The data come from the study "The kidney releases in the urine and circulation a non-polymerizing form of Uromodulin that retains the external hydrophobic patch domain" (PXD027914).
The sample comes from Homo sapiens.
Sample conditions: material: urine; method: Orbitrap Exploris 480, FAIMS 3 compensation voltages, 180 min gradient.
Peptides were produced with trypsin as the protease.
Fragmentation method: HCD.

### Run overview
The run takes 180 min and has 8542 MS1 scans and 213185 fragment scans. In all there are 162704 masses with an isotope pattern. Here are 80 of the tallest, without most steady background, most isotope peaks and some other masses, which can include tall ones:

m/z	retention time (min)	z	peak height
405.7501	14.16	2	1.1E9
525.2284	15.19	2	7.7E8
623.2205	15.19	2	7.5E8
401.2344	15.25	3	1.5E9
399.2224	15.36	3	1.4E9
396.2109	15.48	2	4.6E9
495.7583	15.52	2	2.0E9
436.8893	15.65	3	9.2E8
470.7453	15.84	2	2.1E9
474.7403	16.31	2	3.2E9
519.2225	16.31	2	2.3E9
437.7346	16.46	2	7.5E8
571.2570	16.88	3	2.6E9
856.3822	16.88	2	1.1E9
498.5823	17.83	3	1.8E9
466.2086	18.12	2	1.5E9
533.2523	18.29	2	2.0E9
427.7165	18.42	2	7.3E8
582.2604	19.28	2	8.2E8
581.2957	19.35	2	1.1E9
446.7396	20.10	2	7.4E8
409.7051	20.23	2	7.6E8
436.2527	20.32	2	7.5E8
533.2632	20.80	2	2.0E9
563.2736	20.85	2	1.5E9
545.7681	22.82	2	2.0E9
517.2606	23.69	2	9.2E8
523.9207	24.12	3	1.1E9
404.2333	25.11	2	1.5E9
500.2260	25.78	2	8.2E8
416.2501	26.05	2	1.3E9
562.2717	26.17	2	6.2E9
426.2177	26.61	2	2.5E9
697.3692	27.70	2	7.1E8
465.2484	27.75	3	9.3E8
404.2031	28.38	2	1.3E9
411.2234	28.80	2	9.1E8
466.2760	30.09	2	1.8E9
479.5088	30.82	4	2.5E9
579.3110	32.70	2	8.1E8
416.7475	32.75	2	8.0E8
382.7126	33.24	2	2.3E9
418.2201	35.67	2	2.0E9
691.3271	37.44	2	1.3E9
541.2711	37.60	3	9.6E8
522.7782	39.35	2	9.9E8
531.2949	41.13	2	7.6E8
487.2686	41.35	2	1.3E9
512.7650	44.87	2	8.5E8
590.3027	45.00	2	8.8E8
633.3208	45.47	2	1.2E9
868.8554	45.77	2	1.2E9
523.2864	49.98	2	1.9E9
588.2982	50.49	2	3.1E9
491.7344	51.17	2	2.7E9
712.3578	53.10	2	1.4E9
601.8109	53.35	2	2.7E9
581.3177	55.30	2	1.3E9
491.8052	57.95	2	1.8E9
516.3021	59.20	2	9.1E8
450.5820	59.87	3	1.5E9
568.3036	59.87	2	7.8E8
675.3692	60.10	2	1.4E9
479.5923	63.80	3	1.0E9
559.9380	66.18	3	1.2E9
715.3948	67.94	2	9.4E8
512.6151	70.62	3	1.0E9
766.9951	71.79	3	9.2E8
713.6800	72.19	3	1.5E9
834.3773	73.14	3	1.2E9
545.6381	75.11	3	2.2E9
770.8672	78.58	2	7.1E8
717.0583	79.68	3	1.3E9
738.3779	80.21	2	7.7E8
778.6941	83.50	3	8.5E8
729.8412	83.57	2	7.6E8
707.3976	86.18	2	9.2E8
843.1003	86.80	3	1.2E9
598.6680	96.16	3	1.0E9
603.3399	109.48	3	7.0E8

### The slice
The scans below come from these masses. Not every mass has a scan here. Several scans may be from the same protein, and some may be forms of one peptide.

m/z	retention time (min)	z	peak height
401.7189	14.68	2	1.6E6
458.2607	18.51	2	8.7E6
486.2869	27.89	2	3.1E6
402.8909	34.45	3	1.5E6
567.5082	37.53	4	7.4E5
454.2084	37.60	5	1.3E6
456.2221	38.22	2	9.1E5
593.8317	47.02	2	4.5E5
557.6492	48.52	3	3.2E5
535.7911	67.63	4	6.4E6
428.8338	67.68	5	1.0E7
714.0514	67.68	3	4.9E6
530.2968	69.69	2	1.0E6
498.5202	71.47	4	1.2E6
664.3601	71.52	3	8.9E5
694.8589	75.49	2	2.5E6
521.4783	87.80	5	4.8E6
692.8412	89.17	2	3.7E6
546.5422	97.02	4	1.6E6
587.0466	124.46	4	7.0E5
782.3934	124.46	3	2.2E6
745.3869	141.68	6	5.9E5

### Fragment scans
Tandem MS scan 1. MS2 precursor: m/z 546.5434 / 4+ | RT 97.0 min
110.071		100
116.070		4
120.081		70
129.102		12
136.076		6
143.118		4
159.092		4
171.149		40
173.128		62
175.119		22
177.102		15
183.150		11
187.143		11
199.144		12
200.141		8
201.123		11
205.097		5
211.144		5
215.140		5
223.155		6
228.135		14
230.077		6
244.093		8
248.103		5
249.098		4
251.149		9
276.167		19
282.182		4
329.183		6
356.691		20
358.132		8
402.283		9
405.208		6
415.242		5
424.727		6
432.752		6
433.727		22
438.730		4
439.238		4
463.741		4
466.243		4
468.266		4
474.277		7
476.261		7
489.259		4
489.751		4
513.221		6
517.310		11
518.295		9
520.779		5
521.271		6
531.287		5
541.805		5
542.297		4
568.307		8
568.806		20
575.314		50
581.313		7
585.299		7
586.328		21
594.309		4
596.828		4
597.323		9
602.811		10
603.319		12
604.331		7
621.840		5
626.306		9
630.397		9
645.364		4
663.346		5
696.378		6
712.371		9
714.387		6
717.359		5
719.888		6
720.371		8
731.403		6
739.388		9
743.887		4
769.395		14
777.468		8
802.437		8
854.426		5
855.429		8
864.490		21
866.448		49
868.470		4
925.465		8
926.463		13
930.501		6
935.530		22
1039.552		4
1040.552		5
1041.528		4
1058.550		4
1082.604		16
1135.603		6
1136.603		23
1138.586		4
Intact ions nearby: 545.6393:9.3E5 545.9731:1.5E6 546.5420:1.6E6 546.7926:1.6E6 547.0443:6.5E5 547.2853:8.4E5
Top candidate: [Carbamyl]-GFQHLLHTLNLPGHGLETR
Estimated confidence: fair
Source protein: Kallistatin (SERPINA4, P29622), if the peptide is right
Peak annotations: 110.071 = imm. H; 120.081 = imm. F; 575.314 = y5; 866.448 = y8; 433.727 = y8^2+; 175.119 = y1; 356.691 = y6^2+; 276.167 = y2; 769.395 = y7; 602.811 = b10^2+; 739.388 = b6; 712.371 = y6; 518.295 = y4; 626.306 = b5; 513.221 = b4; 329.183 = internal TLN; 405.208 = y3; 424.727 = y8-H2O^2+; 248.103 = b2; 466.243 = internal HTLN; 438.730 = b7^2+; 594.309 = b10-NH3^2+

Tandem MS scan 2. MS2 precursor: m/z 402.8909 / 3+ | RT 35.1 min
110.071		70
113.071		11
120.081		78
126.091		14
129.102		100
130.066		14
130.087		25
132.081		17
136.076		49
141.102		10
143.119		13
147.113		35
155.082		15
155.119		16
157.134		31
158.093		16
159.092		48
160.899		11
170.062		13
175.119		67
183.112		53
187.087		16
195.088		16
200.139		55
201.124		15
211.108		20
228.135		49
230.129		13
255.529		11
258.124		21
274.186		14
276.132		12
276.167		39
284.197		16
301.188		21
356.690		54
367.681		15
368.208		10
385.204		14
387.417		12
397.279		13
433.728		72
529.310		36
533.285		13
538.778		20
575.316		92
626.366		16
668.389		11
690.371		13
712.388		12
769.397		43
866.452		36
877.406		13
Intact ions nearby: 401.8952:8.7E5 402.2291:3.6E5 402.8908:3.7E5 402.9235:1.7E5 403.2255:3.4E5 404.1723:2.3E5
Top candidate: LNLPGHGLETR
Estimated confidence: firm
Source protein: Kallistatin (SERPINA4, P29622)
Peak annotations: 575.316 = y5; 433.728 = y8^2+; 110.071 = imm. H; 175.119 = y1; 200.139 = a2; 356.690 = y6^2+; 228.135 = b2; 769.397 = y7; 276.167 = y2; 866.452 = y8; 538.778 = y10-NH3^2+; 211.108 = b2-NH3; 158.093 = y1-NH3; 195.088 = internal GH; 155.082 = internal PG; 385.204 = y7^2+

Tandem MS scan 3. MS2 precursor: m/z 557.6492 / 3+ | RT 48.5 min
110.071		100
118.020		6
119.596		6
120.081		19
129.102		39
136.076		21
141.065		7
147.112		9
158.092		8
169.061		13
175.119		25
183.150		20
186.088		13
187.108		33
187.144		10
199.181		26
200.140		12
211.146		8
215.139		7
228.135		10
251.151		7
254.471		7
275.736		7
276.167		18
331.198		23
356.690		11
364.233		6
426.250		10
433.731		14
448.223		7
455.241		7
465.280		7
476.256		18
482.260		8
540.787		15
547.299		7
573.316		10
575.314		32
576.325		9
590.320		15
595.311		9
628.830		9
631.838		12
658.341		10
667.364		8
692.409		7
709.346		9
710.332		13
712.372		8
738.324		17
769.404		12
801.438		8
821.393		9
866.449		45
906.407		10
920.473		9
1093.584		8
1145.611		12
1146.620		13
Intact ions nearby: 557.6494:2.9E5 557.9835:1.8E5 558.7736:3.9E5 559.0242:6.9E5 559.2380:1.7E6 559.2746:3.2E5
Against scan 2, this peptide measures about 464.27 Da heavier. The peaks in common include that scan's y1, y2, y5, y6^2+, y7, y8 and y8^2+. Moved by the same mass: scan 2's b2 to 692.409 (b6 here).
Top candidate: LLHTLNLPGHGLETR
Estimated confidence: firm
Source protein: Kallistatin (SERPINA4, P29622)
Peak annotations: 110.071 = imm. H; 866.449 = y8; 575.314 = y5; 199.181 = a2; 175.119 = y1; 183.150 = internal LP-CO; 276.167 = y2; 433.731 = y8^2+; 200.140 = internal LN-CO; 769.404 = y7; 356.690 = y6^2+; 228.135 = internal LN; 187.144 = internal TL-CO; 595.311 = y11-NH3^2+; 1093.584 = y10; 712.372 = y6; 211.146 = internal LP; 158.092 = y1-NH3; 482.260 = y13^3+; 547.299 = y10^2+; 251.151 = internal LH; 692.409 = b6; 215.139 = internal TL; 465.280 = b4; 364.233 = b3

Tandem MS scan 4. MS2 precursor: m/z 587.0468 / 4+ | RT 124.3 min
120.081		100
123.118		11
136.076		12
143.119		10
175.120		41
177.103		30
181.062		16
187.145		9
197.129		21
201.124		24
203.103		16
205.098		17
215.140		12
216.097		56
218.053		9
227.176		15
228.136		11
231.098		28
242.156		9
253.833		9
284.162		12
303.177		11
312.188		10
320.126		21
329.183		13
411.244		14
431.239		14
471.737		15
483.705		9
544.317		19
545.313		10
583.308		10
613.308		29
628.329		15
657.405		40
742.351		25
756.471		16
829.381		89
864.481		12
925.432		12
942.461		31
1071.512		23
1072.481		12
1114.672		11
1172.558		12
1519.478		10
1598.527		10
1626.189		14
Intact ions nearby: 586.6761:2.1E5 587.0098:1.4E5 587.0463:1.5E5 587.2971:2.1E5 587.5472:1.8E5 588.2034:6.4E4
Top candidate: SQILEGLGFN[Deamidated]LTELSESDVHR
Estimated confidence: good
Source protein: Kallistatin (SERPINA4, P29622)
Peak annotations: 120.081 = imm. F; 829.381 = y7; 216.097 = b2; 175.120 = y1; 942.461 = y8; 177.103 = internal GF-CO; 613.308 = y5; 231.098 = internal TE; 742.351 = y6; 201.124 = internal LS; 1071.512 = y9; 320.126 = internal GFN[Deamidated]; 197.129 = internal LT-H2O; 205.098 = internal GF; 203.103 = internal TE-CO; 227.176 = internal IL; 628.329 = b6; 471.737 = y8^2+; 411.244 = y3; 329.183 = b3; 215.140 = internal LT; 1172.558 = y10; 925.432 = y8-NH3; 228.136 = internal GLG; 187.145 = internal LT-CO

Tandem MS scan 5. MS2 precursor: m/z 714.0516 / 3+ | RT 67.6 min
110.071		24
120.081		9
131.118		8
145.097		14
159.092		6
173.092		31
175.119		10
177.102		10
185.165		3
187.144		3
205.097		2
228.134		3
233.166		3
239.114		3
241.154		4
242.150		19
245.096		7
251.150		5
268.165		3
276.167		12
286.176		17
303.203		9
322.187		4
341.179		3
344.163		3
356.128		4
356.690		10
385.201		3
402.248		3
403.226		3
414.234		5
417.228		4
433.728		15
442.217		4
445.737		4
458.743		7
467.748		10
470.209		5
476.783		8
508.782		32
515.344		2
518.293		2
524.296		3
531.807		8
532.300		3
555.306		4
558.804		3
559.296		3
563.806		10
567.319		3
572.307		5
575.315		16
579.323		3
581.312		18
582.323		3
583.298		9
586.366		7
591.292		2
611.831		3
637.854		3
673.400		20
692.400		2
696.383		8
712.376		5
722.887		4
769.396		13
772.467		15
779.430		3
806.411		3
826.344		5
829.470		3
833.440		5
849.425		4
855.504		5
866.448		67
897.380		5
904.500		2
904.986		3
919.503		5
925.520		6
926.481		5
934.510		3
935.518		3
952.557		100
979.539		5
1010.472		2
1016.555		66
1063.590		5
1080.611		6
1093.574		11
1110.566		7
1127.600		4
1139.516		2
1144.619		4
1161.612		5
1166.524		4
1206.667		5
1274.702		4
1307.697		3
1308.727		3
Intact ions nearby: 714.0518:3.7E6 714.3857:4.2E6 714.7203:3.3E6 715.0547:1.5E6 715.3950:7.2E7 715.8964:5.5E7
Against scan 3, this peptide measures about 469.21 Da heavier. Recurring here: scan 3's y2, y5, y6, y6^2+, y7, y8, y8^2+ and y10. Moved by the same mass: scan 3's b3 to 833.440 (b7 here), b6 to 1161.612 (b10 here).
Top candidate: GFQHLLHTLNLPGHGLETR
Estimated confidence: firm
Source protein: Kallistatin (SERPINA4, P29622)
Peak annotations: 866.448 = y8; 110.071 = imm. H; 581.312 = b10^2+; 575.315 = y5; 433.728 = y8^2+; 769.396 = y7; 276.167 = y2; 1093.574 = y10; 356.690 = y6^2+; 175.119 = y1; 177.102 = a2; 467.748 = b8^2+; 120.081 = imm. F; 583.298 = b5; 696.383 = b6; 458.743 = b8-H2O^2+; 1161.612 = b10; 1206.667 = y11; 712.376 = y6; 572.307 = b10-H2O^2+; 979.539 = y9; 833.440 = b7; 417.228 = b7^2+; 555.306 = a5; 1274.702 = b11; 849.425 = y8-NH3; 722.887 = y13^2+; 524.296 = b9^2+; 1307.697 = y12; 385.201 = y7^2+; 637.854 = b11^2+; 779.430 = y14^2+; 268.165 = internal LPG; 205.097 = b2; 904.500 = y16^2+; 518.293 = y4; 591.292 = internal PGHGLE

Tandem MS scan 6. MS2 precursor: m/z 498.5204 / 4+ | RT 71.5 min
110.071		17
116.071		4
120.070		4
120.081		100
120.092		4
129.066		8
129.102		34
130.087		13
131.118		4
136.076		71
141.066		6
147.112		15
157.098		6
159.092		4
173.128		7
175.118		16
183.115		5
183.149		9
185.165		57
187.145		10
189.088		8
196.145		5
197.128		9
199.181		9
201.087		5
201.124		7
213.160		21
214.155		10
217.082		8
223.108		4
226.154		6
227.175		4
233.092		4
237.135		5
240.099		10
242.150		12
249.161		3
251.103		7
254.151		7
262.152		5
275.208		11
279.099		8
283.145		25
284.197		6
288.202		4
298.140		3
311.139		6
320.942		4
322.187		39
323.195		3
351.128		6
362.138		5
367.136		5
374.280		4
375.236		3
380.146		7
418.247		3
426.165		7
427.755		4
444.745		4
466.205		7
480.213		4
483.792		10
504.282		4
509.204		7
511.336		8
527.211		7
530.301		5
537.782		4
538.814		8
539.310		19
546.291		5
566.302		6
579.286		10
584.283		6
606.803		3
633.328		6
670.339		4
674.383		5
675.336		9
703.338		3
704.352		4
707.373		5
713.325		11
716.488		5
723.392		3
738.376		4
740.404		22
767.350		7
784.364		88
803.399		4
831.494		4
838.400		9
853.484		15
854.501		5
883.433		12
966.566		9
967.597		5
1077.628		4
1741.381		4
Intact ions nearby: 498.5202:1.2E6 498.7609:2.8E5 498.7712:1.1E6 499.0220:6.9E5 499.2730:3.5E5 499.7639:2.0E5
Top candidate: FYDTVGTIQLINDHVKK
Estimated confidence: firm
Source protein: Kallistatin (SERPINA4, P29622)
Peak annotations: 120.081 = imm. F; 784.364 = b7; 136.076 = imm. Y; 129.102 = y1-H2O; 283.145 = a2; 740.404 = y6; 539.310 = y9-NH3^2+; 110.071 = imm. H; 147.112 = y1; 853.484 = y7; 130.087 = y1-NH3; 242.150 = internal IQ; 275.208 = y2; 214.155 = internal IQ-CO; 483.792 = y8^2+; 199.181 = internal LI-CO; 966.566 = y8; 279.099 = internal YD; 538.814 = y9-H2O^2+; 217.082 = internal DT; 511.336 = y4; 189.088 = internal DT-CO; 201.124 = internal TV; 173.128 = internal TV-CO; 527.211 = b4; 466.205 = internal NDHV; 251.103 = internal YD-CO; 380.146 = internal YDT; 509.204 = b4-H2O; 426.165 = b3; 311.139 = b2; 157.098 = internal VG; 362.138 = internal YDT-H2O; 674.383 = y12-H2O^2+; 237.135 = internal HV; 367.136 = internal NDH; 227.175 = internal LI; 374.280 = y3; 418.247 = y7-H2O^2+

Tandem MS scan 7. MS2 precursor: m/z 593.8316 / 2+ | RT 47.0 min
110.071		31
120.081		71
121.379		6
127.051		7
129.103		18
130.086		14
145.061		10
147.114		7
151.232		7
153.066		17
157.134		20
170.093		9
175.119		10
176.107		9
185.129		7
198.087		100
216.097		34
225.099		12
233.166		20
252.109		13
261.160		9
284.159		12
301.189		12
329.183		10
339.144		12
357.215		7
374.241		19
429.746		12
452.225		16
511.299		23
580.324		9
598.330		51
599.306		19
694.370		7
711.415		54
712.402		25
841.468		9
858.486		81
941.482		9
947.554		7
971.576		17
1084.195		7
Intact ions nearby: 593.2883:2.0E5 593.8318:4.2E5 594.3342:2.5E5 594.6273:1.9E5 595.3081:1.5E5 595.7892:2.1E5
Top candidate: GSALFLSHNLK
Estimated confidence: firm
Source protein: Kallistatin (SERPINA4, P29622)
Peak annotations: 198.087 = b3-H2O; 858.486 = y7; 120.081 = imm. F; 711.415 = y6; 598.330 = y5; 216.097 = b3; 110.071 = imm. H; 511.299 = y4; 233.166 = internal LF-CO; 157.134 = internal AL-CO; 374.241 = y3; 129.103 = y1-H2O; 971.576 = y8; 452.225 = internal LSHN; 130.086 = y1-NH3; 252.109 = internal HN; 339.144 = internal SHN; 301.189 = a4; 429.746 = y7^2+; 225.099 = internal SH; 329.183 = b4; 145.061 = b2; 841.468 = y7-NH3; 261.160 = internal LF; 580.324 = y5-H2O; 357.215 = y3-NH3; 127.051 = b2-H2O; 185.129 = internal AL; 147.114 = y1

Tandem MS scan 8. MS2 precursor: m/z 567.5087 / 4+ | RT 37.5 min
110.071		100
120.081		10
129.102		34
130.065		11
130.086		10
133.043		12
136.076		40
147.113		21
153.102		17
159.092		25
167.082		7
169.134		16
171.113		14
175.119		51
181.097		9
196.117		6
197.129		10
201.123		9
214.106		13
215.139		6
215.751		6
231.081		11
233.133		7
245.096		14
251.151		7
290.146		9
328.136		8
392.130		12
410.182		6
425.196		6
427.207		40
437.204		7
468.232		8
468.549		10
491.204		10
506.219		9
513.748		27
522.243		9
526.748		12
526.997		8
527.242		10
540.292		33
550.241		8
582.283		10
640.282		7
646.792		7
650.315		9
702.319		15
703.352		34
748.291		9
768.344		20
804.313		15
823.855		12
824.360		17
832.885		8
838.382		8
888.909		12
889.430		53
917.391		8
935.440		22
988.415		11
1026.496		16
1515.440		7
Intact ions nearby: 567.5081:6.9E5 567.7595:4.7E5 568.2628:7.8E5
Top candidate: VPM[Oxidation]M[Oxidation]LQDQEHHWYLHDR
Estimated confidence: firm
Source protein: Kallistatin (SERPINA4, P29622)
Peak annotations: 110.071 = imm. H; 889.430 = y6; 175.119 = y1; 427.207 = y3; 136.076 = imm. Y; 703.352 = y5; 540.292 = y4; 513.748 = y7^2+; 159.092 = imm. W; 768.344 = y11^2+; 824.360 = y12-NH3^2+ isotope; 169.134 = a2; 1026.496 = y7; 702.319 = y10-NH3^2+; 245.096 = internal PM[Oxidation]; 214.106 = y3^2+; 823.855 = y12-NH3^2+; 392.130 = internal PM[Oxidation]M[Oxidation]; 888.909 = y13^2+; 491.204 = b4; 582.283 = y8^2+; 197.129 = b2; 290.146 = y2; 646.792 = y9^2+; 251.151 = internal LH; 410.182 = y3-NH3

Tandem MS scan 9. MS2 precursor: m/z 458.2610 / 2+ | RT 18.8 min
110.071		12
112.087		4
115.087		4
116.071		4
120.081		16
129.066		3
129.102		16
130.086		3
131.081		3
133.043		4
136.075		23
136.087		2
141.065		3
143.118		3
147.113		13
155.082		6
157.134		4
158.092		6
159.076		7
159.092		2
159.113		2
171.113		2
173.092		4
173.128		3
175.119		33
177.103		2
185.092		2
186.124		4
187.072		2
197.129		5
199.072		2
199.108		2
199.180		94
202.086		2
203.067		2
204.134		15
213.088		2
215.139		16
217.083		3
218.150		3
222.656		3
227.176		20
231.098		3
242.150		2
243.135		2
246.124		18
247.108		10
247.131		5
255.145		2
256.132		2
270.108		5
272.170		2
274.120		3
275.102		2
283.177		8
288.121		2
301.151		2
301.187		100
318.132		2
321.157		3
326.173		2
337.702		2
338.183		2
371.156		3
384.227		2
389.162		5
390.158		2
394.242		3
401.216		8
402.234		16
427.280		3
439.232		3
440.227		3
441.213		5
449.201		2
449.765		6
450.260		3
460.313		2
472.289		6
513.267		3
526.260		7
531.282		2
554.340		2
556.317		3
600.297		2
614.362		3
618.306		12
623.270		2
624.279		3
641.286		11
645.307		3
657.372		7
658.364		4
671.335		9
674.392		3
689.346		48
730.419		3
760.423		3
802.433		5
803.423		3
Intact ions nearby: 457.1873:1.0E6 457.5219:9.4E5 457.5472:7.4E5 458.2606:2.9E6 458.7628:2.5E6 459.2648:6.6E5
Top candidate: LIASETPGK
Estimated confidence: firm
Source protein: Kallistatin (SERPINA4, P29622)
Peak annotations: 301.187 = y3; 199.180 = a2; 689.346 = y7; 227.176 = b2; 129.102 = y1-H2O; 402.234 = y4; 204.134 = y2; 147.113 = y1; 618.306 = y6; 671.335 = y7-H2O; 283.177 = y3-H2O; 159.076 = internal AS; 155.082 = internal PG; 270.108 = internal ASE-H2O; 802.433 = y8; 186.124 = y2-H2O; 231.098 = internal ET; 130.086 = y1-NH3; 217.083 = internal SE; 513.267 = y5-H2O; 131.081 = internal AS-CO; 141.065 = internal AS-H2O; 600.297 = y6-H2O; 531.282 = y5; 199.108 = internal TP; 384.227 = y4-H2O; 213.088 = internal ET-H2O; 288.121 = internal ASE; 199.072 = internal SE-H2O; 318.132 = internal SET; 256.132 = internal TPG; 171.113 = internal TP-CO

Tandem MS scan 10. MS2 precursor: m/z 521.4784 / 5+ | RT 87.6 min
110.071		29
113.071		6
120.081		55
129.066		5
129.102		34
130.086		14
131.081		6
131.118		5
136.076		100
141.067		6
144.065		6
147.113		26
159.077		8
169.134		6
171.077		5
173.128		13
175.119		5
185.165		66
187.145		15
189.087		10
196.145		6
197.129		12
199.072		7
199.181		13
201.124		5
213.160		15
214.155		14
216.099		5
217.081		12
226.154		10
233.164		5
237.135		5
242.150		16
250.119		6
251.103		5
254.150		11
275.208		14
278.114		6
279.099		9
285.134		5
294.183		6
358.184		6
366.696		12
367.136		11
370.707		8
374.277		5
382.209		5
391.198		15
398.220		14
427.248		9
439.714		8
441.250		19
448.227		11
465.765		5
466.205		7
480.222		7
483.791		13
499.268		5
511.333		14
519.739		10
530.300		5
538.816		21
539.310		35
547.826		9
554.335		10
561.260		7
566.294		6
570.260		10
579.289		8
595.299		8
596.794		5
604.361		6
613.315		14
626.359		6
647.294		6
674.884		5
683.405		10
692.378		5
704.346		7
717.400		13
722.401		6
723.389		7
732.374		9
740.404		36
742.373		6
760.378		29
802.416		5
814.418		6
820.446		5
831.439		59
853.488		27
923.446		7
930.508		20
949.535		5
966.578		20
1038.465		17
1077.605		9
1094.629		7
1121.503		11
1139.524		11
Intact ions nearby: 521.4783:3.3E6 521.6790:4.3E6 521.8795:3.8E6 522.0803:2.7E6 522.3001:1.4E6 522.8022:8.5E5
Compared with scan 6, this peptide measures about 612.30 Da heavier. Recurring here: that scan's y1, y2, y3, y4, y6, y7, y8 and y8^2+. Shifted by that mass: that scan's b2 to 923.446 (b7 here), b3 to 1038.465 (b8 here), b4 to 1139.524 (b9 here).
Top candidate: LFHTNFYDTVGTIQLINDHVKK
Estimated confidence: firm
Source protein: Kallistatin (SERPINA4, P29622)
Peak annotations: 136.076 = imm. Y; 120.081 = imm. F; 740.404 = y6; 539.310 = y9-NH3^2+; 129.102 = y1-H2O; 760.378 = b6; 110.071 = imm. H; 853.488 = y7; 147.113 = y1; 538.816 = y9-H2O^2+; 966.578 = y8; 1038.465 = b8; 242.150 = internal IQ; 613.315 = b5; 275.208 = y2; 214.155 = internal IQ-CO; 511.333 = y4; 130.086 = y1-NH3; 398.220 = b3; 173.128 = internal TV-CO; 483.791 = y8^2+; 217.081 = internal DT; 1121.503 = b9-H2O; 367.136 = internal NDH; 1139.524 = b9; 570.260 = b9^2+; 189.087 = internal DT-CO; 683.405 = y12^2+; 519.739 = b8^2+; 279.099 = internal YD; 1077.605 = y9-NH3; 547.826 = y9^2+; 427.248 = y7^2+; 595.299 = b5-H2O; 159.077 = internal GT; 370.707 = y6^2+; 466.205 = internal NDHV; 480.222 = internal INDH; 199.072 = internal DT-H2O; 923.446 = b7; 723.389 = y6-NH3; 1094.629 = y9; 561.260 = b9-H2O^2+; 742.373 = b6-H2O; 131.081 = internal GT-CO; 604.361 = y10^2+; 722.401 = y6-H2O; 626.359 = y5; 141.067 = internal GT-H2O; 374.277 = y3; 216.099 = internal TN; 674.884 = y12-NH3^2+; 499.268 = b4; 201.124 = internal TV; 285.134 = internal FH; 233.164 = a2; 251.103 = internal YD-CO; 237.135 = internal HV; 949.535 = y8-NH3

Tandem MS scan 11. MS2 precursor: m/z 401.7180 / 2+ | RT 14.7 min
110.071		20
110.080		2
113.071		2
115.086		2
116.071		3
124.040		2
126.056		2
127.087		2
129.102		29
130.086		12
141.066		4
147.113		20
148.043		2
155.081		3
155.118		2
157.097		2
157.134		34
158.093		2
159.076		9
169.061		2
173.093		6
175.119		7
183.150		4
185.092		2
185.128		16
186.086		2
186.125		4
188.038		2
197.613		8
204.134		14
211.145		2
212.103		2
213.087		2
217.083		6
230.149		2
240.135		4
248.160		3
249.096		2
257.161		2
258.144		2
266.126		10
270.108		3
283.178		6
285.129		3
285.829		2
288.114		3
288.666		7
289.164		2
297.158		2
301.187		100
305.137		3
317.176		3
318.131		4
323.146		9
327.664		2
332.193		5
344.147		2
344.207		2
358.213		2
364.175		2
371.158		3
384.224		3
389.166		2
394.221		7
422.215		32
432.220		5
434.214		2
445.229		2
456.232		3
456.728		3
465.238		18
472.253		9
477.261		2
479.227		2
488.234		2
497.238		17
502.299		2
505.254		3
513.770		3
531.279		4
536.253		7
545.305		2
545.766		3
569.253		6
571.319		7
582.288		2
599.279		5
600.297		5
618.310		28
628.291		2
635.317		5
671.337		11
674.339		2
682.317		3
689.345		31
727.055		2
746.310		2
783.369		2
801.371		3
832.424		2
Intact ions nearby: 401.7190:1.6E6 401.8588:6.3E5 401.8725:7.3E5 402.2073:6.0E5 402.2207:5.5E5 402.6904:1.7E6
Relative to scan 9, this peptide measures about 113.09 Da lighter. Shared peaks include scan 9's y1, y2, y3, y5, y6 and y7.
Top candidate: IASETPGK
Estimated confidence: firm
Source protein: Kallistatin (SERPINA4, P29622)
Peak annotations: 301.187 = y3; 157.134 = a2; 689.345 = y7; 129.102 = y1-H2O; 618.310 = y6; 147.113 = y1; 185.128 = b2; 204.134 = y2; 130.086 = y1-NH3; 671.337 = y7-H2O; 159.076 = internal AS; 217.083 = internal SE; 283.178 = y3-H2O; 600.297 = y6-H2O; 141.066 = internal AS-H2O; 318.131 = internal SET; 531.279 = y5; 186.125 = y2-H2O; 155.081 = internal PG; 384.224 = y4-H2O; 389.166 = internal ASET; 127.087 = internal PG-CO

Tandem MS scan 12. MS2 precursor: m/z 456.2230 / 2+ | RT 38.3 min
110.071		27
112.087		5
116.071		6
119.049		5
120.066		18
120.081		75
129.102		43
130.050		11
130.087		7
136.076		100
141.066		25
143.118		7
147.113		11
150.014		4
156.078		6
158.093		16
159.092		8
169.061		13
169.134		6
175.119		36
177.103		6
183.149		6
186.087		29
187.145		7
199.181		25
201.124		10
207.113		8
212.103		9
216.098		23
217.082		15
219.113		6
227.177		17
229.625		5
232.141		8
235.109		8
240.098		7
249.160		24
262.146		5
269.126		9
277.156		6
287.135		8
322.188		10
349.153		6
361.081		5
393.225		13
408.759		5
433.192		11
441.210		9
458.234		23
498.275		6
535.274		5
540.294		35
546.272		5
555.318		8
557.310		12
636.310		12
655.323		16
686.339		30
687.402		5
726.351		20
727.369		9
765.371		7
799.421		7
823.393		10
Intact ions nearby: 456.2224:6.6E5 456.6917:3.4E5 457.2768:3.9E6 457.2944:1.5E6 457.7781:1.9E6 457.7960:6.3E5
Top candidate: ANADFAFR
Estimated confidence: firm
Source protein: Kallistatin (SERPINA4, P29622)
Peak annotations: 120.081 = imm. F; 175.119 = y1; 540.294 = y4; 186.087 = b2; 655.323 = y5; 158.093 = a2; 169.061 = b2-NH3; 393.225 = y3; 322.188 = y2; 240.098 = b3-NH3; 112.087 = imm. R-NH3

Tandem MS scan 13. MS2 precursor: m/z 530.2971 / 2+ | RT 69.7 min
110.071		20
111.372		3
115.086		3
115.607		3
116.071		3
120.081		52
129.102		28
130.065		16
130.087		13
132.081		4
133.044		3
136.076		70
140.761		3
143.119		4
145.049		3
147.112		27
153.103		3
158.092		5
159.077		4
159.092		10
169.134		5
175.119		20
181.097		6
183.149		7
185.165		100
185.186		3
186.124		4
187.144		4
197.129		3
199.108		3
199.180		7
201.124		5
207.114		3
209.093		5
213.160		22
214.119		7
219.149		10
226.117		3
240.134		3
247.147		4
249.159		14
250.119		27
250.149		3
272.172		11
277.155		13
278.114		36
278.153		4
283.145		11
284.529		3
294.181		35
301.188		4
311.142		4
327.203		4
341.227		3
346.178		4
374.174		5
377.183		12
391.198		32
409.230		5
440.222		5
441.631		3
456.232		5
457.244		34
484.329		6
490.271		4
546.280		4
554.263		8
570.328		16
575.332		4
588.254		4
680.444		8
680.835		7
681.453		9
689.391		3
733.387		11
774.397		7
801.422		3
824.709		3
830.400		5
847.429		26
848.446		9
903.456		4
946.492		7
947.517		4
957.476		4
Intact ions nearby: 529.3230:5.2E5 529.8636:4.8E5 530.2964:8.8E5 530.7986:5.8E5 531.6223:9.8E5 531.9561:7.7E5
Top candidate: LVNYIYFK
Estimated confidence: firm
Source protein: Kallistatin (SERPINA4, P29622)
Peak annotations: 185.165 = a2; 136.076 = imm. Y; 120.081 = imm. F; 278.114 = internal NY; 294.181 = y2; 457.244 = y3; 391.198 = internal NYI; 129.102 = y1-H2O; 147.112 = y1; 250.119 = internal NY-CO; 847.429 = y6; 213.160 = b2; 570.328 = y4; 277.155 = y2-NH3; 130.087 = y1-NH3; 377.183 = internal VNY; 733.387 = y5; 554.263 = internal NYIY; 214.119 = internal VN; 946.492 = y7; 830.400 = y6-NH3; 440.222 = y3-NH3; 327.203 = b3; 490.271 = b4; 186.124 = internal VN-CO

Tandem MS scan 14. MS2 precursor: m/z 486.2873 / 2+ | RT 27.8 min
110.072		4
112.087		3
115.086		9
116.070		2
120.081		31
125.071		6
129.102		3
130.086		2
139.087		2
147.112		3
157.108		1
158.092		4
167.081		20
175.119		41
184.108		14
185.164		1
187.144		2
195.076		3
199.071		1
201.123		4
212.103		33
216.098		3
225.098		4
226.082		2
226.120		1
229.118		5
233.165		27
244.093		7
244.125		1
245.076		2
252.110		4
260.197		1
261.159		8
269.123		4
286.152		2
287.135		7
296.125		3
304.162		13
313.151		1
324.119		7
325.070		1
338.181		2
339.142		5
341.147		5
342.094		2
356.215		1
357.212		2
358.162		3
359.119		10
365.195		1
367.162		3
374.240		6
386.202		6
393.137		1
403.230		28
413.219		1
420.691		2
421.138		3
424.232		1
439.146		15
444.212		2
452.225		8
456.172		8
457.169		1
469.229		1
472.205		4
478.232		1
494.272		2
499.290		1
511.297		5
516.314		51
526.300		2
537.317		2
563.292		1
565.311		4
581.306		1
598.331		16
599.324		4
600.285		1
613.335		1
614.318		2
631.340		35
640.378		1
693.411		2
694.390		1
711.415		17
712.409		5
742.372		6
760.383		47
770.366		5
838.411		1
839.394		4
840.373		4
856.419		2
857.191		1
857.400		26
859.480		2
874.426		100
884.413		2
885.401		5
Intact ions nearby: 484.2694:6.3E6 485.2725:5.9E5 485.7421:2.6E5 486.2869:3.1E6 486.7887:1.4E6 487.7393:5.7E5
Compared with scan 7, this peptide measures about 215.09 Da lighter. Recurring here: that scan's y1, y4 and y6.
Top candidate: LFLSHNLK
Estimated confidence: fair
Source protein: Kallistatin (SERPINA4, P29622), if the peptide is right
Peak annotations: 120.081 = imm. F; 233.165 = a2; 711.415 = y6; 598.331 = b5; 261.159 = b2; 374.240 = b3; 511.297 = y4; 110.072 = imm. H; 129.102 = y1-H2O; 147.112 = y1; 357.212 = y3-NH3; 130.086 = y1-NH3; 494.272 = y4-NH3; 693.411 = y6-H2O; 581.306 = y5-NH3; 356.215 = y6^2+; 694.390 = y6-NH3; 260.197 = y2

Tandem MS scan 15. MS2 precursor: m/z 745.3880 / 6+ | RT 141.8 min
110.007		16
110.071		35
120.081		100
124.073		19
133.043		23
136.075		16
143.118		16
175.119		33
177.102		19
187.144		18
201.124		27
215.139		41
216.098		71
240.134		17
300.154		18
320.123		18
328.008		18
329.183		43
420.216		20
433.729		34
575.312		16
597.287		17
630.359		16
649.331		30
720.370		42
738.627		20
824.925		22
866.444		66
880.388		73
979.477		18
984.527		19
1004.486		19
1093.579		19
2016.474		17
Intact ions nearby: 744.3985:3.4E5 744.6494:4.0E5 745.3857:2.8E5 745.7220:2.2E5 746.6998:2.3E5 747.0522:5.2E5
Top candidate: SQILEGLGFN[Deamidated]LTELSESDVHRGFQHLLHTLNLPGHGLETR at M+1
Estimated confidence: tentative
Could also be: SQILEGLGFNLTELSESDVHRGFQ[Deamidated]HLLHTLNLPGHGLETR at M+1 (speculative); SQILEGLGFNLTELSESDVHRGFQHLLHTLNLPGHGLETR at M+2 (speculative)
Either deamidation, or the instrument picked a heavier isotope.
Source protein: Kallistatin (SERPINA4, P29622), if the peptide is right
Peak annotations, taking the likeliest candidate: 120.081 = imm. F; 216.098 = b2; 866.444 = y8; 329.183 = b3; 215.139 = internal LT; 110.071 = imm. H; 433.729 = y8^2+; 175.119 = y1; 201.124 = internal LS; 1093.579 = y10; 187.144 = internal LT-CO; 320.123 = internal GFN[Deamidated]; 300.154 = internal LEG; 575.312 = y5

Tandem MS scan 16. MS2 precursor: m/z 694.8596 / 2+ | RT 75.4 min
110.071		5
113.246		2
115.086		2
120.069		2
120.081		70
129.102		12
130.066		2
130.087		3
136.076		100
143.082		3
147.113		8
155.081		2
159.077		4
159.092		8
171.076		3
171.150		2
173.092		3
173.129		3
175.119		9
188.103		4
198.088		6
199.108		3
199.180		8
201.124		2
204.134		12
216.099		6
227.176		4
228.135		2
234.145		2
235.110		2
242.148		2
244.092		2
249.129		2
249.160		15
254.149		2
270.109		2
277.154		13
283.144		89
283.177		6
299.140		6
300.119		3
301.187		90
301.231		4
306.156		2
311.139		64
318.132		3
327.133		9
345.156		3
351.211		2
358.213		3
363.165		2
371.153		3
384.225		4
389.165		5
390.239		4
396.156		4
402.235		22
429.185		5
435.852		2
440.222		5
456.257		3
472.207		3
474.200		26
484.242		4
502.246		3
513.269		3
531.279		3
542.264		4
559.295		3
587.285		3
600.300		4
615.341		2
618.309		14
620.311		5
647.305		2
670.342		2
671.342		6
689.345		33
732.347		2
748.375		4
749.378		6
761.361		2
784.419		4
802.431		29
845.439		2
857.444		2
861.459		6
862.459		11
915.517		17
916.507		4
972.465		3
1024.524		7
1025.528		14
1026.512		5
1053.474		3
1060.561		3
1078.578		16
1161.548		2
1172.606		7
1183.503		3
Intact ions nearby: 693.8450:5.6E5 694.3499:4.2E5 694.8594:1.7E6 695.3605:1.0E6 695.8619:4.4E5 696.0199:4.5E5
Compared with scan 9, the neutral mass is about 473.20 Da heavier. Recurring here: scan 9's y1, y2, y3, y4, y5, y6, y7 and y8.
Top candidate: FYYLIASETPGK
Estimated confidence: firm
Source protein: Kallistatin (SERPINA4, P29622)
Peak annotations: 136.076 = imm. Y; 301.187 = y3; 283.144 = a2; 120.081 = imm. F; 311.139 = b2; 689.345 = y7; 802.431 = y8; 474.200 = b3; 402.235 = y4; 915.517 = y9; 1078.578 = y10; 249.160 = internal YL-CO; 618.309 = y6; 277.154 = internal YL; 204.134 = y2; 129.102 = y1-H2O; 327.133 = internal YY; 147.113 = y1; 199.180 = internal LI-CO; 299.140 = internal YY-CO; 283.177 = y3-H2O; 671.342 = y7-H2O; 389.165 = internal ASET; 784.419 = y8-H2O; 390.239 = internal YLI; 600.300 = y6-H2O; 227.176 = internal LI; 384.225 = y4-H2O; 159.077 = internal AS; 531.279 = y5; 318.132 = internal SET; 559.295 = a4; 300.119 = internal SET-H2O; 513.269 = y5-H2O; 199.108 = internal TP; 587.285 = b4; 1060.561 = y10-H2O; 130.087 = y1-NH3; 155.081 = internal PG

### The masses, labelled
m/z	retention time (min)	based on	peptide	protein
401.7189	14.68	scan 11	IASETPGK	SERPINA4
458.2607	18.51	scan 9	LIASETPGK	SERPINA4
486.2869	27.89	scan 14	LFLSHNLK (uncertain)	SERPINA4, if the peptide is right
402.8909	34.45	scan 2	LNLPGHGLETR	SERPINA4
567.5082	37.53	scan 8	VPM[Oxidation]M[Oxidation]LQDQEHHWYLHDR	SERPINA4
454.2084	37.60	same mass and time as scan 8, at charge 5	VPM[Oxidation]M[Oxidation]LQDQEHHWYLHDR	SERPINA4
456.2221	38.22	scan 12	ANADFAFR	SERPINA4
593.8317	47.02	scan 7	GSALFLSHNLK	SERPINA4
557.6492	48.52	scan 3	LLHTLNLPGHGLETR	SERPINA4
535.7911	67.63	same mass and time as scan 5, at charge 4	GFQHLLHTLNLPGHGLETR	SERPINA4
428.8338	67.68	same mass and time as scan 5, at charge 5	GFQHLLHTLNLPGHGLETR	SERPINA4
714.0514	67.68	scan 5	GFQHLLHTLNLPGHGLETR	SERPINA4
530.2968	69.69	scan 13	LVNYIYFK	SERPINA4
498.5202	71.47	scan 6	FYDTVGTIQLINDHVKK	SERPINA4
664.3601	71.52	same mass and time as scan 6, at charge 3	FYDTVGTIQLINDHVKK	SERPINA4
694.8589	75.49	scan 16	FYYLIASETPGK	SERPINA4
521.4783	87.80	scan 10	LFHTNFYDTVGTIQLINDHVKK	SERPINA4
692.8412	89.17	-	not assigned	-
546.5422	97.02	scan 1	[Carbamyl]-GFQHLLHTLNLPGHGLETR (uncertain)	SERPINA4, if the peptide is right
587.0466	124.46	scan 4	SQILEGLGFN[Deamidated]LTELSESDVHR	SERPINA4
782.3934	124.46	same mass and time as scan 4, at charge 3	SQILEGLGFN[Deamidated]LTELSESDVHR	SERPINA4
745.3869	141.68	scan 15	SQILEGLGFN[Deamidated]LTELSESDVHRGFQHLLHTLNLPGHGLETR at M+1 (only a guess)	SERPINA4, if the peptide is right

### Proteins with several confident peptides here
- Scans 2, 3, 4, 5, 6, 7, 8, 9, 10, 11, 12, 13 and 16: 13 peptides of Kallistatin (SERPINA4, P29622). These scans cover residues 54-73, 99-138, 140-150, 167-188, 209-216 and 243-259 of its 427 residues. Scans 1, 14 and 15 may belong here too.